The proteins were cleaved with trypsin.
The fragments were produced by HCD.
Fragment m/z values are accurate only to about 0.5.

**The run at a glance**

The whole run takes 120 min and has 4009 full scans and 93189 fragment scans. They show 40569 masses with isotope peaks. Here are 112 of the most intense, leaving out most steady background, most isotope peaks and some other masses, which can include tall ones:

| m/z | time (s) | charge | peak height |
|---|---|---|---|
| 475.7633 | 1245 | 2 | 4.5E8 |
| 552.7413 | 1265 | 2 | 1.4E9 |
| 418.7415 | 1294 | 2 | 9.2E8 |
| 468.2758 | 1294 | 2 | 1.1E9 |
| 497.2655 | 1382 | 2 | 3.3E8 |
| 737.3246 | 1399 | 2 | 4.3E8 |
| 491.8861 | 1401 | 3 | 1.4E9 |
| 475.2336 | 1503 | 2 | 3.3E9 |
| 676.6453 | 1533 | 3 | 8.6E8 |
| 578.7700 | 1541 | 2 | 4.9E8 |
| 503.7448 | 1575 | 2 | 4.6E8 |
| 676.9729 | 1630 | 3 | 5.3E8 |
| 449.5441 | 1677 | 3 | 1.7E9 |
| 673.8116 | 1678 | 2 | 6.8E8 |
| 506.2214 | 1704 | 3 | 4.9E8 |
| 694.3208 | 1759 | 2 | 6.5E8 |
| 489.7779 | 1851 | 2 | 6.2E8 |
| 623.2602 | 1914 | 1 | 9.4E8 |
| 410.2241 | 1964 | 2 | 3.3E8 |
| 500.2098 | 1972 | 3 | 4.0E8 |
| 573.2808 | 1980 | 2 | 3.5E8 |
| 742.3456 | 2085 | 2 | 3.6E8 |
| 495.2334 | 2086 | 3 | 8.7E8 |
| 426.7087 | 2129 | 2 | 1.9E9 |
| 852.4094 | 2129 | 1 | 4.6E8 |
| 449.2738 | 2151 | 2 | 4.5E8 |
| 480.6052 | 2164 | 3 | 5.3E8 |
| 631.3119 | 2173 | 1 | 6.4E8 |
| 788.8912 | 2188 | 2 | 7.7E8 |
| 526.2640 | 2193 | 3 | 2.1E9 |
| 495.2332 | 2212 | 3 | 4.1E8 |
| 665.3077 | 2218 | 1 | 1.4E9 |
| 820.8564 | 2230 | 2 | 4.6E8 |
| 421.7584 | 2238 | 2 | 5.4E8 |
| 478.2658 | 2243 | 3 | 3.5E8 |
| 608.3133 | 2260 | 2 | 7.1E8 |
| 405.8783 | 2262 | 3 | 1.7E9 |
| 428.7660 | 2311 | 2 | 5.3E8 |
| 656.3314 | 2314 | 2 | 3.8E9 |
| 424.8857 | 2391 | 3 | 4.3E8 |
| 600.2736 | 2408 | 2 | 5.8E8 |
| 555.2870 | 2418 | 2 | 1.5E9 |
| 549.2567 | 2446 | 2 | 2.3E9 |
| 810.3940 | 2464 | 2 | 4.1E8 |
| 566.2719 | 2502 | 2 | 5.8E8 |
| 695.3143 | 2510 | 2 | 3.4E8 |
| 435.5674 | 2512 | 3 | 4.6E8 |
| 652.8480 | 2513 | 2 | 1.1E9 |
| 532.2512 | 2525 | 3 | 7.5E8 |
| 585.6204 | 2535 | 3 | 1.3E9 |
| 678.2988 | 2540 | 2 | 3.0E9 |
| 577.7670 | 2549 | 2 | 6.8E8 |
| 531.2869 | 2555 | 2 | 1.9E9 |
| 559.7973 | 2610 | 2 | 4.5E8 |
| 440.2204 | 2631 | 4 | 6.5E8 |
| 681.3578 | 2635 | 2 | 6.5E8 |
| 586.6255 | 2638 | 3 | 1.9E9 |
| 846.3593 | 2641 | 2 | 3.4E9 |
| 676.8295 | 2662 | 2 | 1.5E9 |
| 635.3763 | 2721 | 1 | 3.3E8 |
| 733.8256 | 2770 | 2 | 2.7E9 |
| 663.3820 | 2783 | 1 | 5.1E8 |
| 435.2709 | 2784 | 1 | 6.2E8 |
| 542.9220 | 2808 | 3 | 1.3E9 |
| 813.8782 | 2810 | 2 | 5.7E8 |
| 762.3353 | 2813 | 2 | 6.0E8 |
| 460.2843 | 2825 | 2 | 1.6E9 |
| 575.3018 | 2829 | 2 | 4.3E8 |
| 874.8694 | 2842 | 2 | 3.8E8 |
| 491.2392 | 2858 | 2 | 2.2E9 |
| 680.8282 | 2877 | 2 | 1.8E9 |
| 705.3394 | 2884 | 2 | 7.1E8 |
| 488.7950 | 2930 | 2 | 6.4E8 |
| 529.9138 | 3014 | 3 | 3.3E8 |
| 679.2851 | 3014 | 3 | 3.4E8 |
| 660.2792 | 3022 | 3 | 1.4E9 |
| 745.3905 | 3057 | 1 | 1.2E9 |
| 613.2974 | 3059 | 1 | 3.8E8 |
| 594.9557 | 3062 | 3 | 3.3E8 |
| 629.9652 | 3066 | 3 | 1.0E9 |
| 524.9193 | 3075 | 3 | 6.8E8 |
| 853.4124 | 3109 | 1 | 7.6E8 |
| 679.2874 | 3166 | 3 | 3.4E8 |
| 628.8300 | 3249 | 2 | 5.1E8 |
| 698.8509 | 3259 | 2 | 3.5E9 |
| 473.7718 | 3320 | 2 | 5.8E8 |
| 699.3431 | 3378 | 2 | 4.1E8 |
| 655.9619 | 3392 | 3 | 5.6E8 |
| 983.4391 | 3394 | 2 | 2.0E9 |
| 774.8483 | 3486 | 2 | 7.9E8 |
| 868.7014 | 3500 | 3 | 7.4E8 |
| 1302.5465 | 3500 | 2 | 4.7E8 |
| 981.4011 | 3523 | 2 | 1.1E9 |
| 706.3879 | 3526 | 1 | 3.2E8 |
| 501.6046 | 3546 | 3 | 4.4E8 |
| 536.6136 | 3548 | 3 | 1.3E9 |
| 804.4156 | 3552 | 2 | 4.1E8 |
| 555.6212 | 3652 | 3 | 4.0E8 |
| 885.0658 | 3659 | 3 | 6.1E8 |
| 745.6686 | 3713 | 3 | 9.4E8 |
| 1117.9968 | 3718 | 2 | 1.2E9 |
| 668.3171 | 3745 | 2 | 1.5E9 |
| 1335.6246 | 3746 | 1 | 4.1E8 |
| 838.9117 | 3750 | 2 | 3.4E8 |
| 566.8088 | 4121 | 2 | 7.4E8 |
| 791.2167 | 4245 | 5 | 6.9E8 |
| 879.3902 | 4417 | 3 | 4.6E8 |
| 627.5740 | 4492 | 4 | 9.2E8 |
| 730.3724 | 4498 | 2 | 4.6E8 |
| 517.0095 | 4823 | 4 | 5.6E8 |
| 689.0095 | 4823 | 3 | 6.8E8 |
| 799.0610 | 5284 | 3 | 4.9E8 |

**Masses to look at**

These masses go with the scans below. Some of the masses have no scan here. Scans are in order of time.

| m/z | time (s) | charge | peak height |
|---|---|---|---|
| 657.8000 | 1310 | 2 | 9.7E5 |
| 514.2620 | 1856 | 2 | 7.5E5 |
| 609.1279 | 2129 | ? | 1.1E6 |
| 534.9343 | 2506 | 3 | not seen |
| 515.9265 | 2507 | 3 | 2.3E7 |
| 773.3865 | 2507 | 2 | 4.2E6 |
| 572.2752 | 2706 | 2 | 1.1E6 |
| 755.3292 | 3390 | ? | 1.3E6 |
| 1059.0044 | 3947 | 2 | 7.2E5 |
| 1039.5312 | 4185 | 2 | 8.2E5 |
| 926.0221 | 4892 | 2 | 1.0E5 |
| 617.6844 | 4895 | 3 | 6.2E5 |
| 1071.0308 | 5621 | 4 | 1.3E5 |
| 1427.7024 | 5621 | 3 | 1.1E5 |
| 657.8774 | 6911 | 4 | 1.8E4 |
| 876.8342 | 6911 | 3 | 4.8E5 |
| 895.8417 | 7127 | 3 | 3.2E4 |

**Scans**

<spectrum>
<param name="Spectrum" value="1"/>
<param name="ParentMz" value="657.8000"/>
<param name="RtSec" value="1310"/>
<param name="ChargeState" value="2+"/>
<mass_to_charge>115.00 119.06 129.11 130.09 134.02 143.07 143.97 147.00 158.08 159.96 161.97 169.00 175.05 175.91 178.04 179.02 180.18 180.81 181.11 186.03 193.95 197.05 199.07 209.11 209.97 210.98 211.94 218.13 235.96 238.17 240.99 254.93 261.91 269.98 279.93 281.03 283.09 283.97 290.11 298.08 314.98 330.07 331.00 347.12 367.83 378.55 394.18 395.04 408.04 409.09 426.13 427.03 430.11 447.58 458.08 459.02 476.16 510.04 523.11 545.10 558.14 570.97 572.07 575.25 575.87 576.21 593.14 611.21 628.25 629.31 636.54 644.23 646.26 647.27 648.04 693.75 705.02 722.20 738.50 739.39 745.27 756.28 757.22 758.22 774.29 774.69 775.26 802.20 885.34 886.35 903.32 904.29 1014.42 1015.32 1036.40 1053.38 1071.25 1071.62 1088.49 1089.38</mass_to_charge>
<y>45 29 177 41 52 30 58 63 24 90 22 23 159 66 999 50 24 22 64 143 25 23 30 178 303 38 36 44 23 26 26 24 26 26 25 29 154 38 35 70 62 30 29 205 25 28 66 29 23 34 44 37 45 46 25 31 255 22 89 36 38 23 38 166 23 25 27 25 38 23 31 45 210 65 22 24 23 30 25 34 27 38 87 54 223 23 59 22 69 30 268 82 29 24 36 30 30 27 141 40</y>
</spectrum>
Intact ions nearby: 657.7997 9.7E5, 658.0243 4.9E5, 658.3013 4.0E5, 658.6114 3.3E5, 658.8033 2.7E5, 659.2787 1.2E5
Fragment assignments: 175.05 is y1+ +R, 290.11 is y2+ +D, 347.12 is y3+ +G, 476.16 is y4+ +E, 575.25 is y5+ +V, 646.26 is y6+ +A, 774.29 is y7+ +Q, 903.32 is y8+ +E, 1088.49 is y10+ +GQ, 158.08 is y1-NH3+, 330.07 is y3-NH3+, 628.25 is y6-H2O+, 756.28 is y7-H2O+, 757.22 is y7-NH3+, 885.34 is y8-H2O+, 1014.42 is y9-NH3+, 209.11 is b2-H2O+, 394.18 is b4-H2O+, 523.11 is b5-H2O+, 722.20 is b7-H2O+, 199.07 is a2+, 647.27 is y6+ isotope, 758.22 is y7-NH3+ isotope, 904.29 is y8+ isotope, 1015.32 is y9-NH3+ isotope, 1089.38 is y10+ isotope
Best hit: EPGQEQAVEGDR 0.99

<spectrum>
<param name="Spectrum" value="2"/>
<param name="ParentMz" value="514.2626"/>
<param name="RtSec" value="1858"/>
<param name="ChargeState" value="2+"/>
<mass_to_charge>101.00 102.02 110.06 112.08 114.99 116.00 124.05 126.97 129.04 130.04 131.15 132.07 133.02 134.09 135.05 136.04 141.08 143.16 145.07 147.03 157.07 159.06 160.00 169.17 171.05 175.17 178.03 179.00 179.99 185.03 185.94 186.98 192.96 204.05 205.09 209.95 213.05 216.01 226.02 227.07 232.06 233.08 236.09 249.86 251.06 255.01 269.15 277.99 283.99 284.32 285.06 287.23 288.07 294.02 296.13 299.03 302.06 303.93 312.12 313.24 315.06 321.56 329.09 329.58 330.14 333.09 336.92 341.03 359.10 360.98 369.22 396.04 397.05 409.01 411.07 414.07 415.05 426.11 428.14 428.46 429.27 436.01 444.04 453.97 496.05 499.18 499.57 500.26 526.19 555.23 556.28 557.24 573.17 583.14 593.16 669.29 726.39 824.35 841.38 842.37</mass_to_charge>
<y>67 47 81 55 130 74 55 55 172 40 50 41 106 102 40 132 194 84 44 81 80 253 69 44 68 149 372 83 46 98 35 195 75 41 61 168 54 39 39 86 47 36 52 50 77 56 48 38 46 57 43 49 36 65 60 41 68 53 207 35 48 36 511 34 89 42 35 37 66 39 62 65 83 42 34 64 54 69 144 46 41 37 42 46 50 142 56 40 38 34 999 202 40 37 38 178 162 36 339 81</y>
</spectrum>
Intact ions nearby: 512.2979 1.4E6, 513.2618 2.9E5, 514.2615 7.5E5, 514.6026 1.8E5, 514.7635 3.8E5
Fragment assignments: 175.17 is y1+ +R, 232.06 is y2+ +G, 329.09 is y3+ +P, 428.14 is y4+ +V, 499.18 is y5+ +A, 556.28 is y6+ +G, 669.29 is y7+ +L, 726.39 is y8+ +G, 841.38 is y9+ +N[Deamidated], 186.98 is b2+ +GE, 302.06 is b3+ +N[Deamidated], 359.10 is b4+ +G, 157.07 is y1-H2O+, 312.12 is y3-NH3+, 824.35 is y9-NH3+, 283.99 is b3-H2O+, 341.03 is b4-H2O+, 583.14 is b7-NH3+, 159.06 is a2+, 557.24 is y6+ isotope, 842.37 is y9+ isotope
Best hit: GEN[Deamidated]GLGAVPGR 0.99

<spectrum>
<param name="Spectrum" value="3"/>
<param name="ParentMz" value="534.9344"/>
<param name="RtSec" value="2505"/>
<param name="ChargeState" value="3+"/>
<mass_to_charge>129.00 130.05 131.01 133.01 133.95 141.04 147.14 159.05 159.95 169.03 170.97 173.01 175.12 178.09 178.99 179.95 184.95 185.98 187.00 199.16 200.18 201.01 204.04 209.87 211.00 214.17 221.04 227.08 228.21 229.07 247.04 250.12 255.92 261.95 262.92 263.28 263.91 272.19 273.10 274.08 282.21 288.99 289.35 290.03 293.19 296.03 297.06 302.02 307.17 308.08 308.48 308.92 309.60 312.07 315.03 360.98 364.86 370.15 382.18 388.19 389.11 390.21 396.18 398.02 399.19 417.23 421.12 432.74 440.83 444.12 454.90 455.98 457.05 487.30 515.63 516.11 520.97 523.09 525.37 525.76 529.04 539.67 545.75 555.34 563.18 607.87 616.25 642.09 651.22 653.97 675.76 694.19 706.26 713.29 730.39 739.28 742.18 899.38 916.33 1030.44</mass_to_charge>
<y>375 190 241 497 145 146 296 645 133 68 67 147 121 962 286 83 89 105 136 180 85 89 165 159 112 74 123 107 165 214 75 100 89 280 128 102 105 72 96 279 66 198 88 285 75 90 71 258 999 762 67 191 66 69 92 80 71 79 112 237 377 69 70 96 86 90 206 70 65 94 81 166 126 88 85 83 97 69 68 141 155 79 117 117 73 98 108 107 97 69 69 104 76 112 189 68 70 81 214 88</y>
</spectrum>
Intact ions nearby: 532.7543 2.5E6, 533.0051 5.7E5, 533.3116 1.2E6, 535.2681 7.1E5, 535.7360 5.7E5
Fragment assignments: 147.14 is y1+ +K, 204.04 is y2+ +G, 389.11 is y3+ +K[Carbamidomethyl], 616.25 is y5+ +NL, 730.39 is y6+ +N, 1030.44 is y8+ +NW, 274.08 is b3+ +ASD, 607.87 is b11++, 129.00 is y1-H2O+, 141.04 is b2-H2O+, 131.01 is a2+, 529.04 is prec-H2O+++, 390.21 is y3+ isotope
Best hit: ASDADLNWNNLK[Carbamidomethyl]GK 0.90

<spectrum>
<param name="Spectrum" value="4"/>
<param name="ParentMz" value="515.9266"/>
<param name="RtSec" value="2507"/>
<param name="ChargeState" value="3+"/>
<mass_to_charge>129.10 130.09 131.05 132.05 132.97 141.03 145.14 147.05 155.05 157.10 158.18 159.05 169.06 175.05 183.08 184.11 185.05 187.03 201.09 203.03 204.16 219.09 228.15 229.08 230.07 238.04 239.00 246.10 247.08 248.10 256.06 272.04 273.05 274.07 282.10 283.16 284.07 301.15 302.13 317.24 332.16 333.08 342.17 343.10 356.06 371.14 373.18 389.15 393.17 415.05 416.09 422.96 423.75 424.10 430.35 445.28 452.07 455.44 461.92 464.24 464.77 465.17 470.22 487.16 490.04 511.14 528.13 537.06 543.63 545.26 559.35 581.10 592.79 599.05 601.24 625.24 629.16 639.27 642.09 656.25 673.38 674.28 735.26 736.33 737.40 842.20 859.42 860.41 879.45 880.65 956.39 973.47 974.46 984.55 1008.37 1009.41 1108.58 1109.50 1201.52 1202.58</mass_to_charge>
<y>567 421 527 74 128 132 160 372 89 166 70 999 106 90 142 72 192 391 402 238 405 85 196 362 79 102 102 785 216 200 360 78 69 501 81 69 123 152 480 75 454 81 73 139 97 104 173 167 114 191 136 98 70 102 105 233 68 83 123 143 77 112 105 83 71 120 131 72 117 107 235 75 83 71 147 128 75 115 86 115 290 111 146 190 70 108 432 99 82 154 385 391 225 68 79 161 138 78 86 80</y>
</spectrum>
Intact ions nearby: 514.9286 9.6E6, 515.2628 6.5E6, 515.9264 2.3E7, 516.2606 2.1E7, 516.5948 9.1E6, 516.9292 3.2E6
Relative to scan 3, the neutral mass is about 57.02 Da lighter. Recurring here: scan 3's b3+, y1+ and y2+. Moved by the same mass: that scan's y3+ to 332.16, y5+ to 559.35, y6+ to 673.38, y8+ to 973.47.
Fragment assignments: 147.05 is y1+ +K, 204.16 is y2+ +G, 332.16 is y3+ +K, 445.28 is y4+ +L, 559.35 is y5+ +N, 673.38 is y6+ +N, 859.42 is y7+ +W, 430.35 is y7++, 973.47 is y8+ +N, 487.16 is y8++, 1201.52 is y10+ +DL, 601.24 is y10++, 274.07 is b3+ +ASD, 129.10 is y1-H2O+, 187.03 is y2-NH3+, 141.03 is b2-H2O+, 256.06 is b3-H2O+, 131.05 is a2+, 246.10 is a3+, 545.26 is a6+, 674.28 is y6+ isotope, 860.41 is y7+ isotope, 974.46 is y8+ isotope, 1202.58 is y10+ isotope
Best hit: ASDADLNWNNLKGK 0.99

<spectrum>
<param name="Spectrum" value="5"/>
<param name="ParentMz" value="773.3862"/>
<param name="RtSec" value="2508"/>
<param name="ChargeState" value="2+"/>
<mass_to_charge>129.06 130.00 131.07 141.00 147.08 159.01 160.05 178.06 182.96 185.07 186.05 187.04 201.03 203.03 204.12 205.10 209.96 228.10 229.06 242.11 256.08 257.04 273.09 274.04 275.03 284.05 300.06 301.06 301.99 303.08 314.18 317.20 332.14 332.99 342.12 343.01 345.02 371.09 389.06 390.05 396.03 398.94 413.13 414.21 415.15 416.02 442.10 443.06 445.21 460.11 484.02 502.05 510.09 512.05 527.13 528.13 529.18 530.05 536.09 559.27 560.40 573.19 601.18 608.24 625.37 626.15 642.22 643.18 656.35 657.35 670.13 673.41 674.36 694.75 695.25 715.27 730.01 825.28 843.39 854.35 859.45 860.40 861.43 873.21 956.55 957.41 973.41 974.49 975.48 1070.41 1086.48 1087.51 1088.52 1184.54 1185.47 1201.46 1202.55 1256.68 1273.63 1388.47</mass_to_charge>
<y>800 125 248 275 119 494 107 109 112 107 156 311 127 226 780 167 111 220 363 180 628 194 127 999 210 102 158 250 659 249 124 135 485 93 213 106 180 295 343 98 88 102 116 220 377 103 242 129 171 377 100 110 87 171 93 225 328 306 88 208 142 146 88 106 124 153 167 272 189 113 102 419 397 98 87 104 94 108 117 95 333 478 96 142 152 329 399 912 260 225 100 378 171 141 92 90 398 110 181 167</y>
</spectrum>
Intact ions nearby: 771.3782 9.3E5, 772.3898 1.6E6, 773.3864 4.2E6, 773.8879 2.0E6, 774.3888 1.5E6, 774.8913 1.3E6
The same neutral mass as scan 4, at another charge and at about the same time. Recurring here: that scan's y2+, y3+, y4+, y5+, y6+, y7+, y8+ and y10+.
Fragment assignments: 147.08 is y1+ +K, 204.12 is y2+ +G, 332.14 is y3+ +K, 445.21 is y4+ +L, 559.27 is y5+ +N, 673.41 is y6+ +N, 859.45 is y7+ +W, 973.41 is y8+ +N, 1086.48 is y9+ +L, 1201.46 is y10+ +D, 274.04 is b3+ +ASD, 345.02 is b4+ +A, 460.11 is b5+ +D, 573.19 is b6+ +L, 129.06 is y1-H2O+, 186.05 is y2-H2O+, 187.04 is y2-NH3+, 314.18 is y3-H2O+, 656.35 is y6-NH3+, 1184.54 is y10-NH3+, 141.00 is b2-H2O+, 256.08 is b3-H2O+, 442.10 is b5-H2O+, 131.07 is a2+, 1185.47 is y10-NH3+ isotope
Best hit: ASDADLNWNNLKGK 0.99

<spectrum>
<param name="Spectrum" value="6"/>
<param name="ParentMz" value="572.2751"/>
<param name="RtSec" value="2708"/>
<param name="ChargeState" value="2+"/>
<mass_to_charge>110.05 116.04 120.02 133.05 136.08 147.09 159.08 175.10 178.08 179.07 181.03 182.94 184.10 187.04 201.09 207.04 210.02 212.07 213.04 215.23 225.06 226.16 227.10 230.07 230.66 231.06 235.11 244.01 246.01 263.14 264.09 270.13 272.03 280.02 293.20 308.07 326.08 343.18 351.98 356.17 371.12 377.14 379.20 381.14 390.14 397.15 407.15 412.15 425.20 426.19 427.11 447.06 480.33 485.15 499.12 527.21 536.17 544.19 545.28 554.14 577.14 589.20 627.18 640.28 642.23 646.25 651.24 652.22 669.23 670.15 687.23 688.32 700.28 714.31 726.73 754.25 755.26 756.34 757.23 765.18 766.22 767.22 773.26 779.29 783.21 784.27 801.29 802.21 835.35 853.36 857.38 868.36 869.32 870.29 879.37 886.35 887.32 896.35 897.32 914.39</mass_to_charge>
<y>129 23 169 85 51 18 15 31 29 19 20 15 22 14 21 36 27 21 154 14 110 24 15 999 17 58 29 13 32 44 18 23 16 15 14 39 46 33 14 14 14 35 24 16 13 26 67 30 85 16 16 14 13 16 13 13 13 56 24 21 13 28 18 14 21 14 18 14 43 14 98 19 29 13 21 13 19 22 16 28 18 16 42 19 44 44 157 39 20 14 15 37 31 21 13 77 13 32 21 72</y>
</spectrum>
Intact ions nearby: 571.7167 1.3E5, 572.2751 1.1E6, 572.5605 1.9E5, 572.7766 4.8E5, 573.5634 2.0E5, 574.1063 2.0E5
Fragment assignments: 133.05 is y1+ +N, 230.07 is y2+ +P, 343.18 is y3+ +L, 225.06 is b2+ +HS, 326.08 is b3+ +T, 425.20 is b4+ +V, 687.23 is b6+ +FD, 801.29 is b7+ +N, 914.39 is b8+ +L, 116.04 is y1-NH3+, 212.07 is y2-H2O+, 213.04 is y2-NH3+, 207.04 is b2-H2O+, 308.07 is b3-H2O+, 407.15 is b4-H2O+, 669.23 is b6-H2O+, 783.21 is b7-H2O+, 784.27 is b7-NH3+, 896.35 is b8-H2O+, 397.15 is a4+, 120.02 is F immonium, 426.19 is b4+ isotope, 670.15 is b6-H2O+ isotope, 688.32 is b6+ isotope, 802.21 is b7+ isotope
Best hit: HSTVFDNLPN 0.99

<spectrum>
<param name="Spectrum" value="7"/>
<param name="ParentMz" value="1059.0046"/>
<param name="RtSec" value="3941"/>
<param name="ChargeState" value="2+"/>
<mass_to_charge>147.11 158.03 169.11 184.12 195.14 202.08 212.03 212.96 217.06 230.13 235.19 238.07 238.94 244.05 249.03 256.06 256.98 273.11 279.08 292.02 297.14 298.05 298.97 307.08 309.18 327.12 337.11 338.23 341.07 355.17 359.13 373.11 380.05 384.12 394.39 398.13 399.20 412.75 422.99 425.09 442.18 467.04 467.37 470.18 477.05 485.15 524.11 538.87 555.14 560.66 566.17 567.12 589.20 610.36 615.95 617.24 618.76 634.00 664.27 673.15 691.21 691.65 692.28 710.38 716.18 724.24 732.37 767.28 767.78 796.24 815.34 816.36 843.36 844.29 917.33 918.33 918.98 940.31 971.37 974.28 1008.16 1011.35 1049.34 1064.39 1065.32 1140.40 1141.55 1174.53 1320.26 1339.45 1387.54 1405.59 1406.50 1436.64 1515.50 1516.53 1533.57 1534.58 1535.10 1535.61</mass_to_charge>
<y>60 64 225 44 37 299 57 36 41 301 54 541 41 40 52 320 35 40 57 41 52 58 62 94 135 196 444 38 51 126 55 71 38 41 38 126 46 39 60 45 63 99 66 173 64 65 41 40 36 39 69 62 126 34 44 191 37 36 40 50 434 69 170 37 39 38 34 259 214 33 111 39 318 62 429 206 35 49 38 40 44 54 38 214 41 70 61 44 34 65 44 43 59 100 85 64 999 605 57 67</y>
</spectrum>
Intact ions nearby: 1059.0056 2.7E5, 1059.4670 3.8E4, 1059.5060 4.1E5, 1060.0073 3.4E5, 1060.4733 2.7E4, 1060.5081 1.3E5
Fragment assignments: 147.11 is y1+ +K, 307.08 is y2+ +C[Carbamidomethyl], 691.21 is y6+, 917.33 is y8+ +PE, 1064.39 is y9+ +F, 1339.45 is y11+ +FQ, 1436.64 is y12+ +P, 1533.57 is y13+ +P, 767.28 is y13++, 230.13 is b2+ +[Carbamidomethyl]-TA, 327.12 is b3+ +P, 398.13 is b4+ +A, 485.15 is b5+ +S, 673.15 is y6-H2O+, 1174.53 is y10-H2O+, 212.03 is b2-H2O+, 309.18 is b3-H2O+, 380.05 is b4-H2O+, 467.04 is b5-H2O+, 566.17 is b6-H2O+, 202.08 is a2+, 399.20 is b4+ isotope, 918.33 is y8+ isotope, 1065.32 is y9+ isotope, 1534.58 is y13+ isotope
Best hit: [Carbamidomethyl]-TAPASVPPFQFPEPAESC[Carbamidomethyl]K 0.70

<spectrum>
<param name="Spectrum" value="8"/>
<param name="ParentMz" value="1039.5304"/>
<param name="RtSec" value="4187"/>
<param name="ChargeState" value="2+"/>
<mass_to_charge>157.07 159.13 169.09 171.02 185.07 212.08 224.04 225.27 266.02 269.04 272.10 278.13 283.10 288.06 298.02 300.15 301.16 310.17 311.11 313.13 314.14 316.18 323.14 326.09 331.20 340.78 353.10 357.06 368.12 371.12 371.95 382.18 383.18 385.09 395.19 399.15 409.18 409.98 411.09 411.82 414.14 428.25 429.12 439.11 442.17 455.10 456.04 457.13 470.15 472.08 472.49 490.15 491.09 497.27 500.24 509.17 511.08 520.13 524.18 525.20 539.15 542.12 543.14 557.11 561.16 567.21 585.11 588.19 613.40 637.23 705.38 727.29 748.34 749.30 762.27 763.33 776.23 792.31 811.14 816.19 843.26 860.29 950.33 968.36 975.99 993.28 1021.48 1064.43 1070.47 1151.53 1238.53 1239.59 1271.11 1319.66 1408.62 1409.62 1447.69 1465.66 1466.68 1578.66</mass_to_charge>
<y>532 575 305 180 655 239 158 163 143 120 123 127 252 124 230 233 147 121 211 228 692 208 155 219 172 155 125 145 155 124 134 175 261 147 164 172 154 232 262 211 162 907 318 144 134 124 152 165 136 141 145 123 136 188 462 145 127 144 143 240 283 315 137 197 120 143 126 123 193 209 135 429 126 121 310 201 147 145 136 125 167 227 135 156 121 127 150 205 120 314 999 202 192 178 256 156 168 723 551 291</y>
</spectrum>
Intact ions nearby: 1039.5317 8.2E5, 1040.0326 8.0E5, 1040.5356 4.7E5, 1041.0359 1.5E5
Fragment assignments: 331.20 is y3+ +ALK, 428.25 is y4+ +P, 542.12 is y5+ +N, 705.38 is y6+ +Y, 762.27 is y7+ +G, 950.33 is y9+ +ST, 1064.43 is y11+ +GG, 1151.53 is y12+ +S, 1238.53 is y13+ +S, 1408.62 is y15+ +GI, 1465.66 is y16+ +G, 1578.66 is y17+ +L, 185.07 is b2+ +AL, 314.14 is b3+ +E, 500.24 is b4+ +W, 613.40 is b5+ +L, 727.29 is b7+ +GG, 313.13 is y3-H2O+, 525.20 is y5-NH3+, 1447.69 is y16-H2O+, 157.07 is a2+, 159.13 is W immonium, 429.12 is y4+ isotope, 543.14 is y5+ isotope, 1239.59 is y13+ isotope, 1409.62 is y15+ isotope, 1466.68 is y16+ isotope
Best hit: ALEWLGGISSGGSTGYNPALK 0.99

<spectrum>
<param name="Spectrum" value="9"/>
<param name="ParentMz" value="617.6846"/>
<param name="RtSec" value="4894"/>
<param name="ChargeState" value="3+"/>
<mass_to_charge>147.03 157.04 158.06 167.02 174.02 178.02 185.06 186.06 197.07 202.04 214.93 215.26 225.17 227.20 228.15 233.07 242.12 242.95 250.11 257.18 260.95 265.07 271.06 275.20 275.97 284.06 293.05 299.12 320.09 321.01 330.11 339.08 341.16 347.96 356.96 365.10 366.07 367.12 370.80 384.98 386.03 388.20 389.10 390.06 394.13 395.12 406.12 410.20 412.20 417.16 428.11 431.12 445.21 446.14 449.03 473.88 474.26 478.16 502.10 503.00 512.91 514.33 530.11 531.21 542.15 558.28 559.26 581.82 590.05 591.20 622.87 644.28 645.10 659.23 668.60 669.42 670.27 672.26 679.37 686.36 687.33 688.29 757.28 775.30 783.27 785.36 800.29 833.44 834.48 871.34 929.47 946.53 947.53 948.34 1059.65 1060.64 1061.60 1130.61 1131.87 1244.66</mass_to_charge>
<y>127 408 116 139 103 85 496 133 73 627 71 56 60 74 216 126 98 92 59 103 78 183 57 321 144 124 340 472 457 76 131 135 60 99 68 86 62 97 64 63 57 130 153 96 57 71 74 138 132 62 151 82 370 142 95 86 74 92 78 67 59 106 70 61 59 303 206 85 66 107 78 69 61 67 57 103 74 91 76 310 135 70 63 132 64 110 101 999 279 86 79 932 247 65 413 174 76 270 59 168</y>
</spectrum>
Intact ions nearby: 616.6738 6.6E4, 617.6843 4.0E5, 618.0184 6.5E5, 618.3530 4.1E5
Fragment assignments: 147.03 is y1+ +K, 275.20 is y2+ +K, 388.20 is y3+ +I, 445.21 is y4+ +G, 558.28 is y5+ +L, 686.36 is y6+ +Q, 833.44 is y7+ +F, 417.16 is y7++, 946.53 is y8+ +L, 473.88 is y8++, 1059.65 is y9+ +I, 1130.61 is y10+ +A, 1244.66 is y11+ +N, 622.87 is y11++, 679.37 is y12++ +L, 202.04 is b2+ +SN, 365.10 is b3+ +Y, 257.18 is y2-H2O+, 929.47 is y8-NH3+, 775.30 is b7-NH3+, 174.02 is a2+, 446.14 is y4+ isotope, 687.33 is y6+ isotope, 834.48 is y7+ isotope, 947.53 is y8+ isotope, 1060.64 is y9+ isotope
Best hit: SNYELNAILFQLGIKK 0.99

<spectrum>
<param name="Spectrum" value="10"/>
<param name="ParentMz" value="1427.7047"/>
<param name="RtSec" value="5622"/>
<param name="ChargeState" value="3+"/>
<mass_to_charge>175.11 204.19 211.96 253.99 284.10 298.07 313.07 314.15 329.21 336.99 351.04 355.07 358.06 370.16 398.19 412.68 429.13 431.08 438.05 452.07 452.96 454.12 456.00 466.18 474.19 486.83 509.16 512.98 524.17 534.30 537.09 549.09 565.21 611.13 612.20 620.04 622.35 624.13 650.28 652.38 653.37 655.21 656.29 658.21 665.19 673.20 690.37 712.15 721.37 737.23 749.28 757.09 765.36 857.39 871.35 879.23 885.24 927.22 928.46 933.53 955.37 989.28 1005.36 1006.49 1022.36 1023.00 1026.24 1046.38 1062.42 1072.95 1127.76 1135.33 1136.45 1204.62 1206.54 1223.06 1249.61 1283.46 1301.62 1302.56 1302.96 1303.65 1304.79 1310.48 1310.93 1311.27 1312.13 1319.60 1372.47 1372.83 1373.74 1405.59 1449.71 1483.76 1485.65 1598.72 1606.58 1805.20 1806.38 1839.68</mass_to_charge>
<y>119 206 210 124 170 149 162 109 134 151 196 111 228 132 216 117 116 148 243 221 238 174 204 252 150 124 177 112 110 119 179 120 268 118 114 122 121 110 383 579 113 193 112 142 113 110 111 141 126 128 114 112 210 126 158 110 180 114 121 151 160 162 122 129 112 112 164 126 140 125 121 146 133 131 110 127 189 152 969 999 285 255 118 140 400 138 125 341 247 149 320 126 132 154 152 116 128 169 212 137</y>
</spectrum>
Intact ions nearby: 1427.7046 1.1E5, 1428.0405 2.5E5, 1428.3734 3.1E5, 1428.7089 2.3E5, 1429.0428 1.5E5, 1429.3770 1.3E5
Fragment assignments: 204.19 is y2+ +GK, 351.04 is y3+ +F, 452.07 is y4+ +T, 565.21 is y5+ +L, 652.38 is y6+ +S, 765.36 is y7+ +I, 1204.62 is y11+, 1301.62 is y12+ +P, 1372.47 is y13+ +A, 1485.65 is y14+ +I, 1598.72 is y15+ +I, 1310.93 is y24++, 1449.71 is y26++ +DY, 1606.58 is y29++ +PES, 1805.20 is y32++ +PNW, 358.06 is b4+, 673.20 is b7+ +LTT, 655.21 is b7-H2O+, 1806.38 is b33-H2O++, 1302.56 is y35-H2O+++ or y24-NH3++, 653.37 is y6+ isotope
Best hit: AQGTLTTPNWPESDYPPGISC[Carbamidomethyl]SWHIIAPPDQVISLTFGK 0.90

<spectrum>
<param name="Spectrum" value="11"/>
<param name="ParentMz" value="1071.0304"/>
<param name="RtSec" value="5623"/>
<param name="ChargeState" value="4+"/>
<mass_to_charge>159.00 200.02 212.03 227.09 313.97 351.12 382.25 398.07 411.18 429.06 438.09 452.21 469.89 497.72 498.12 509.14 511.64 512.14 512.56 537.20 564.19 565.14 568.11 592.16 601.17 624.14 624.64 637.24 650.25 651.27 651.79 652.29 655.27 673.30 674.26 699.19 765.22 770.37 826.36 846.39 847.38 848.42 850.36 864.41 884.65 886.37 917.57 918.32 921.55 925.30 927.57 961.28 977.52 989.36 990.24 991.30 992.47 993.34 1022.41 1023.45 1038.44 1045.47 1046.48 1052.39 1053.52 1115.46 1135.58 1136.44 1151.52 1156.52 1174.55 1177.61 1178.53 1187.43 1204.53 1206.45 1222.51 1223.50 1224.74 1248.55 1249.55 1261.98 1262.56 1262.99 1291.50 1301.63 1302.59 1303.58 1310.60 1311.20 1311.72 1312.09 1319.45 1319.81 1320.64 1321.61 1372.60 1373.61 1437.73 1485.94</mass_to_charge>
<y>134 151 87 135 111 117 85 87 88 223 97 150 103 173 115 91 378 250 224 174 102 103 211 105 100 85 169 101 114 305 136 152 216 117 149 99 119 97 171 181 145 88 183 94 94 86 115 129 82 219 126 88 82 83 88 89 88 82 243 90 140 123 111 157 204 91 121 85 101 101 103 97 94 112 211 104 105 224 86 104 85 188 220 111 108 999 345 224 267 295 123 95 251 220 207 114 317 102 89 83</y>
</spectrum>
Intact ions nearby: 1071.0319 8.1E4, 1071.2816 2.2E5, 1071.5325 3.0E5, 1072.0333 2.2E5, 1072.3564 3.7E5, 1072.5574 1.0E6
The same neutral mass as scan 10, at another charge and at about the same time. The peaks in common include that scan's y4+, y5+, y7+, y11+, y12+, y13+, y14+ and y24++.
Fragment assignments: 351.12 is y3+ +FGK, 452.21 is y4+ +T, 565.14 is y5+ +L, 765.22 is y7+ +IS, 864.41 is y8+ +V, 1204.53 is y11+ +PDQ, 1301.63 is y12+ +P, 651.27 is y12++, 1372.60 is y13+ +A, 1485.94 is y14+ +I, 1261.98 is y23++, 1310.60 is y24++ +P, 200.02 is b2+ +AQ, 673.30 is b7+, 770.37 is b8+ +P, 846.39 is y8-H2O+, 655.27 is b7-H2O+, 1052.39 is b10-H2O+, 159.00 is W immonium, 1302.59 is y12+ isotope, 1373.61 is y13+ isotope
Best hit: AQGTLTTPNWPESDYPPGISC[Carbamidomethyl]SWHIIAPPDQVISLTFGK 0.99

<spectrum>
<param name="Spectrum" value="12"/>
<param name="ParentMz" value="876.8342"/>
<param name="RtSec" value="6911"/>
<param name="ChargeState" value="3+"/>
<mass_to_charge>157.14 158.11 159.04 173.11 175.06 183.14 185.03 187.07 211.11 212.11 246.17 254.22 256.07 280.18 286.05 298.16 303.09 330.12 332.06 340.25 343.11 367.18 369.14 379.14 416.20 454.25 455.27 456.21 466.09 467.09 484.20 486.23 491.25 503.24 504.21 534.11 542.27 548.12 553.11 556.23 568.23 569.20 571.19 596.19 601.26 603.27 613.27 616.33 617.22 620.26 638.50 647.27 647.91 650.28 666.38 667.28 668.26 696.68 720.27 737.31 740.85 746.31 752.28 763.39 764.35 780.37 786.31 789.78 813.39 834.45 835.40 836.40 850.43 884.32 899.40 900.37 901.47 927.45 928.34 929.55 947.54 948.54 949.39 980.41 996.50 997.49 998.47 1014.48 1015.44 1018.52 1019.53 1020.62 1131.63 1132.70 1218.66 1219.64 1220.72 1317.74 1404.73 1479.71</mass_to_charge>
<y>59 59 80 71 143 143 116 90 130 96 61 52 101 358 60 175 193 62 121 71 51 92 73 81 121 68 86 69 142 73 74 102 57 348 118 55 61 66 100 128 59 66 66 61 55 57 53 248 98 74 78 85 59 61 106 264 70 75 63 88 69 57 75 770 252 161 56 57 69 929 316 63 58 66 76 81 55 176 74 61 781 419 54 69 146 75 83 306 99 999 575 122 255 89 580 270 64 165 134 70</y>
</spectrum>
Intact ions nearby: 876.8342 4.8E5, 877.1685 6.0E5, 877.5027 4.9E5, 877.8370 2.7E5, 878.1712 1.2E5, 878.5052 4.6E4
Fragment assignments: 175.06 is y1+ +R, 246.17 is y2+ +A, 303.09 is y3+ +G, 416.20 is y4+ +L, 503.24 is y5+ +S, 616.33 is y6+ +L, 763.39 is y7+ +F, 834.45 is y8+ +A, 947.54 is y9+ +L, 1018.52 is y10+ +A, 1131.63 is y11+ +I, 1218.66 is y12+ +S, 1317.74 is y13+ +V, 1404.73 is y14+ +S, 454.25 is b4+, 568.23 is b5+ +N, 667.28 is b6+ +V, 780.37 is b7+ +I, 927.45 is b8+ +F, 1014.48 is b9+ +S, 556.23 is b10++ +P, 157.14 is y1-H2O+, 286.05 is y3-NH3+, 486.23 is y5-NH3+, 996.50 is b9-H2O+, 647.27 is b12-H2O++, 1479.71 is b14-H2O+, 298.16 is a3+, 998.47 is b19-NH3++ or b19-H2O++, 504.21 is y5+ isotope, 617.22 is y6+ isotope, 668.26 is b6+ isotope, 764.35 is y7+ isotope, 835.40 is y8+ isotope, 928.34 is b8+ isotope, 948.54 is y9+ isotope, 1015.44 is b9+ isotope, 1019.53 is y10+ isotope, 1132.70 is y11+ isotope, 1219.64 is y12+ isotope
Best hit: NPNKNVIFSPLSVSIALAFLSLGAR 0.99

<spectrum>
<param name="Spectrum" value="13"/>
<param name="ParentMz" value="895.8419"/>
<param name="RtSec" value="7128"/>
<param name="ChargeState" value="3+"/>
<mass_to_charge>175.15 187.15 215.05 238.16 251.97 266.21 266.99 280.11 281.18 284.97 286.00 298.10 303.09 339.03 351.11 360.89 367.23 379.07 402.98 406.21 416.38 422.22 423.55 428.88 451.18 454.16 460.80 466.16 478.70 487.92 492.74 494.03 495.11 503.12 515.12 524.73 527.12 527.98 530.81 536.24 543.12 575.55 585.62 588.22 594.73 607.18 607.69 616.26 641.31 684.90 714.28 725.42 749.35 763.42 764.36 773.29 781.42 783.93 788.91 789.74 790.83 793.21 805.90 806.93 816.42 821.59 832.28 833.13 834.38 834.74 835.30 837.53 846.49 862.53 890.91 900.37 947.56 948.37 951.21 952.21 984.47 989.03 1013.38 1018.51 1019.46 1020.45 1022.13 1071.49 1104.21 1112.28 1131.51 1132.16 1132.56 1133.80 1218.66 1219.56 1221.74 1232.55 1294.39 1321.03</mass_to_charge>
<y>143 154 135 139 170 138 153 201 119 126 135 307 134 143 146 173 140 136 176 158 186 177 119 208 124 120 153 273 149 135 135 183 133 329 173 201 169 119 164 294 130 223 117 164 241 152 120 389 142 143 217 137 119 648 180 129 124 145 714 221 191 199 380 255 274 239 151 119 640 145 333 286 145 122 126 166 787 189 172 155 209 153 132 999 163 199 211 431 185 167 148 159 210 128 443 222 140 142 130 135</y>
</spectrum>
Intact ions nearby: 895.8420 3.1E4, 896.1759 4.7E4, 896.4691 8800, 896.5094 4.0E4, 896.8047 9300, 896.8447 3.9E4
Fragment assignments: no assignments
Best hit: unassigned

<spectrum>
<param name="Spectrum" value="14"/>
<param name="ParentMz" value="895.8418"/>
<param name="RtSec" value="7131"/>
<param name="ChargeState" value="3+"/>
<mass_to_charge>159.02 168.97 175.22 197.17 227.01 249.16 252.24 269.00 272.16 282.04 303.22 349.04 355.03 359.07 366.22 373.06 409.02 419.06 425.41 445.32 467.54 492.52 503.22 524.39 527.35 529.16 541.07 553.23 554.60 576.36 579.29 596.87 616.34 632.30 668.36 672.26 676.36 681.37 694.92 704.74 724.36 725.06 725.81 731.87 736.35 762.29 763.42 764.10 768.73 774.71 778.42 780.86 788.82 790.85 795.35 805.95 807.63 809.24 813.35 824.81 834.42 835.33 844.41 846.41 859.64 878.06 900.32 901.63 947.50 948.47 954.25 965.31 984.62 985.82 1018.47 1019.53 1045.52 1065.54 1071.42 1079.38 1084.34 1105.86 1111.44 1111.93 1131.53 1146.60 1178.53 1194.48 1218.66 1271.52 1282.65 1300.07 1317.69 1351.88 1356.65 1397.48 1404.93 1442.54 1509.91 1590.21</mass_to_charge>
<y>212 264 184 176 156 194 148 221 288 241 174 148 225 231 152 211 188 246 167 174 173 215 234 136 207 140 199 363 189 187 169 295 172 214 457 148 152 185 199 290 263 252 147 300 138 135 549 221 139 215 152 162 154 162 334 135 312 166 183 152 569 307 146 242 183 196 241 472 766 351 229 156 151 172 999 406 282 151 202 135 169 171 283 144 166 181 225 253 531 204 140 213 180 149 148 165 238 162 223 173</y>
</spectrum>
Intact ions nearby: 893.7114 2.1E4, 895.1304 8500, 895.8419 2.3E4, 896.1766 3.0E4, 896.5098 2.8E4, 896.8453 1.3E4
Fragment assignments: 303.22 is y3+ +GAR, 503.22 is y5+ +SL, 252.24 is y5++, 616.34 is y6+ +L, 763.42 is y7+ +F, 834.42 is y8+ +A, 947.50 is y9+ +L, 1018.47 is y10+ +A, 1131.53 is y11+ +I, 1218.66 is y12+ +S, 1317.69 is y13+ +V, 807.63 is y16++ +PLS, 269.00 is b2+ +[Carbamidomethyl]-NP, 724.36 is b6+, 1071.42 is b9+ +IFS, 355.03 is a3+, 835.33 is y8+ isotope, 948.47 is y9+ isotope, 1019.53 is y10+ isotope
Best hit: [Carbamidomethyl]-NPNKNVIFSPLSVSIALAFLSLGAR 0.50

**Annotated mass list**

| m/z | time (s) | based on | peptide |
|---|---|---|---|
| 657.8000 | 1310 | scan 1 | EPGQEQAVEGDR |
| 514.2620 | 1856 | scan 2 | GEN[Deamidated]GLGAVPGR |
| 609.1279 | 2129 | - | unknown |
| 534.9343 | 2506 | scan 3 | ASDADLNWNNLK[Carbamidomethyl]GK |
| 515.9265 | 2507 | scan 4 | ASDADLNWNNLKGK |
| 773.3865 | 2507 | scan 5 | ASDADLNWNNLKGK |
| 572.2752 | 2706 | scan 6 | HSTVFDNLPN |
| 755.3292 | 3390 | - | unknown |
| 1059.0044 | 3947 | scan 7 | [Carbamidomethyl]-TAPASVPPFQFPEPAESC[Carbamidomethyl]K (uncertain) |
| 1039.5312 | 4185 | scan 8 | ALEWLGGISSGGSTGYNPALK |
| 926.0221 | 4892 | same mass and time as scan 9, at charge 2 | SNYELNAILFQLGIKK |
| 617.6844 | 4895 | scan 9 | SNYELNAILFQLGIKK |
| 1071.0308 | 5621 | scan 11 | AQGTLTTPNWPESDYPPGISC[Carbamidomethyl]SWHIIAPPDQVISLTFGK |
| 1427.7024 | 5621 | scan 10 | AQGTLTTPNWPESDYPPGISC[Carbamidomethyl]SWHIIAPPDQVISLTFGK |
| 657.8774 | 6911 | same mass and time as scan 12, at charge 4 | NPNKNVIFSPLSVSIALAFLSLGAR |
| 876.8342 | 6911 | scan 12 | NPNKNVIFSPLSVSIALAFLSLGAR |
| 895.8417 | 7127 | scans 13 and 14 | [Carbamidomethyl]-NPNKNVIFSPLSVSIALAFLSLGAR (only a guess) |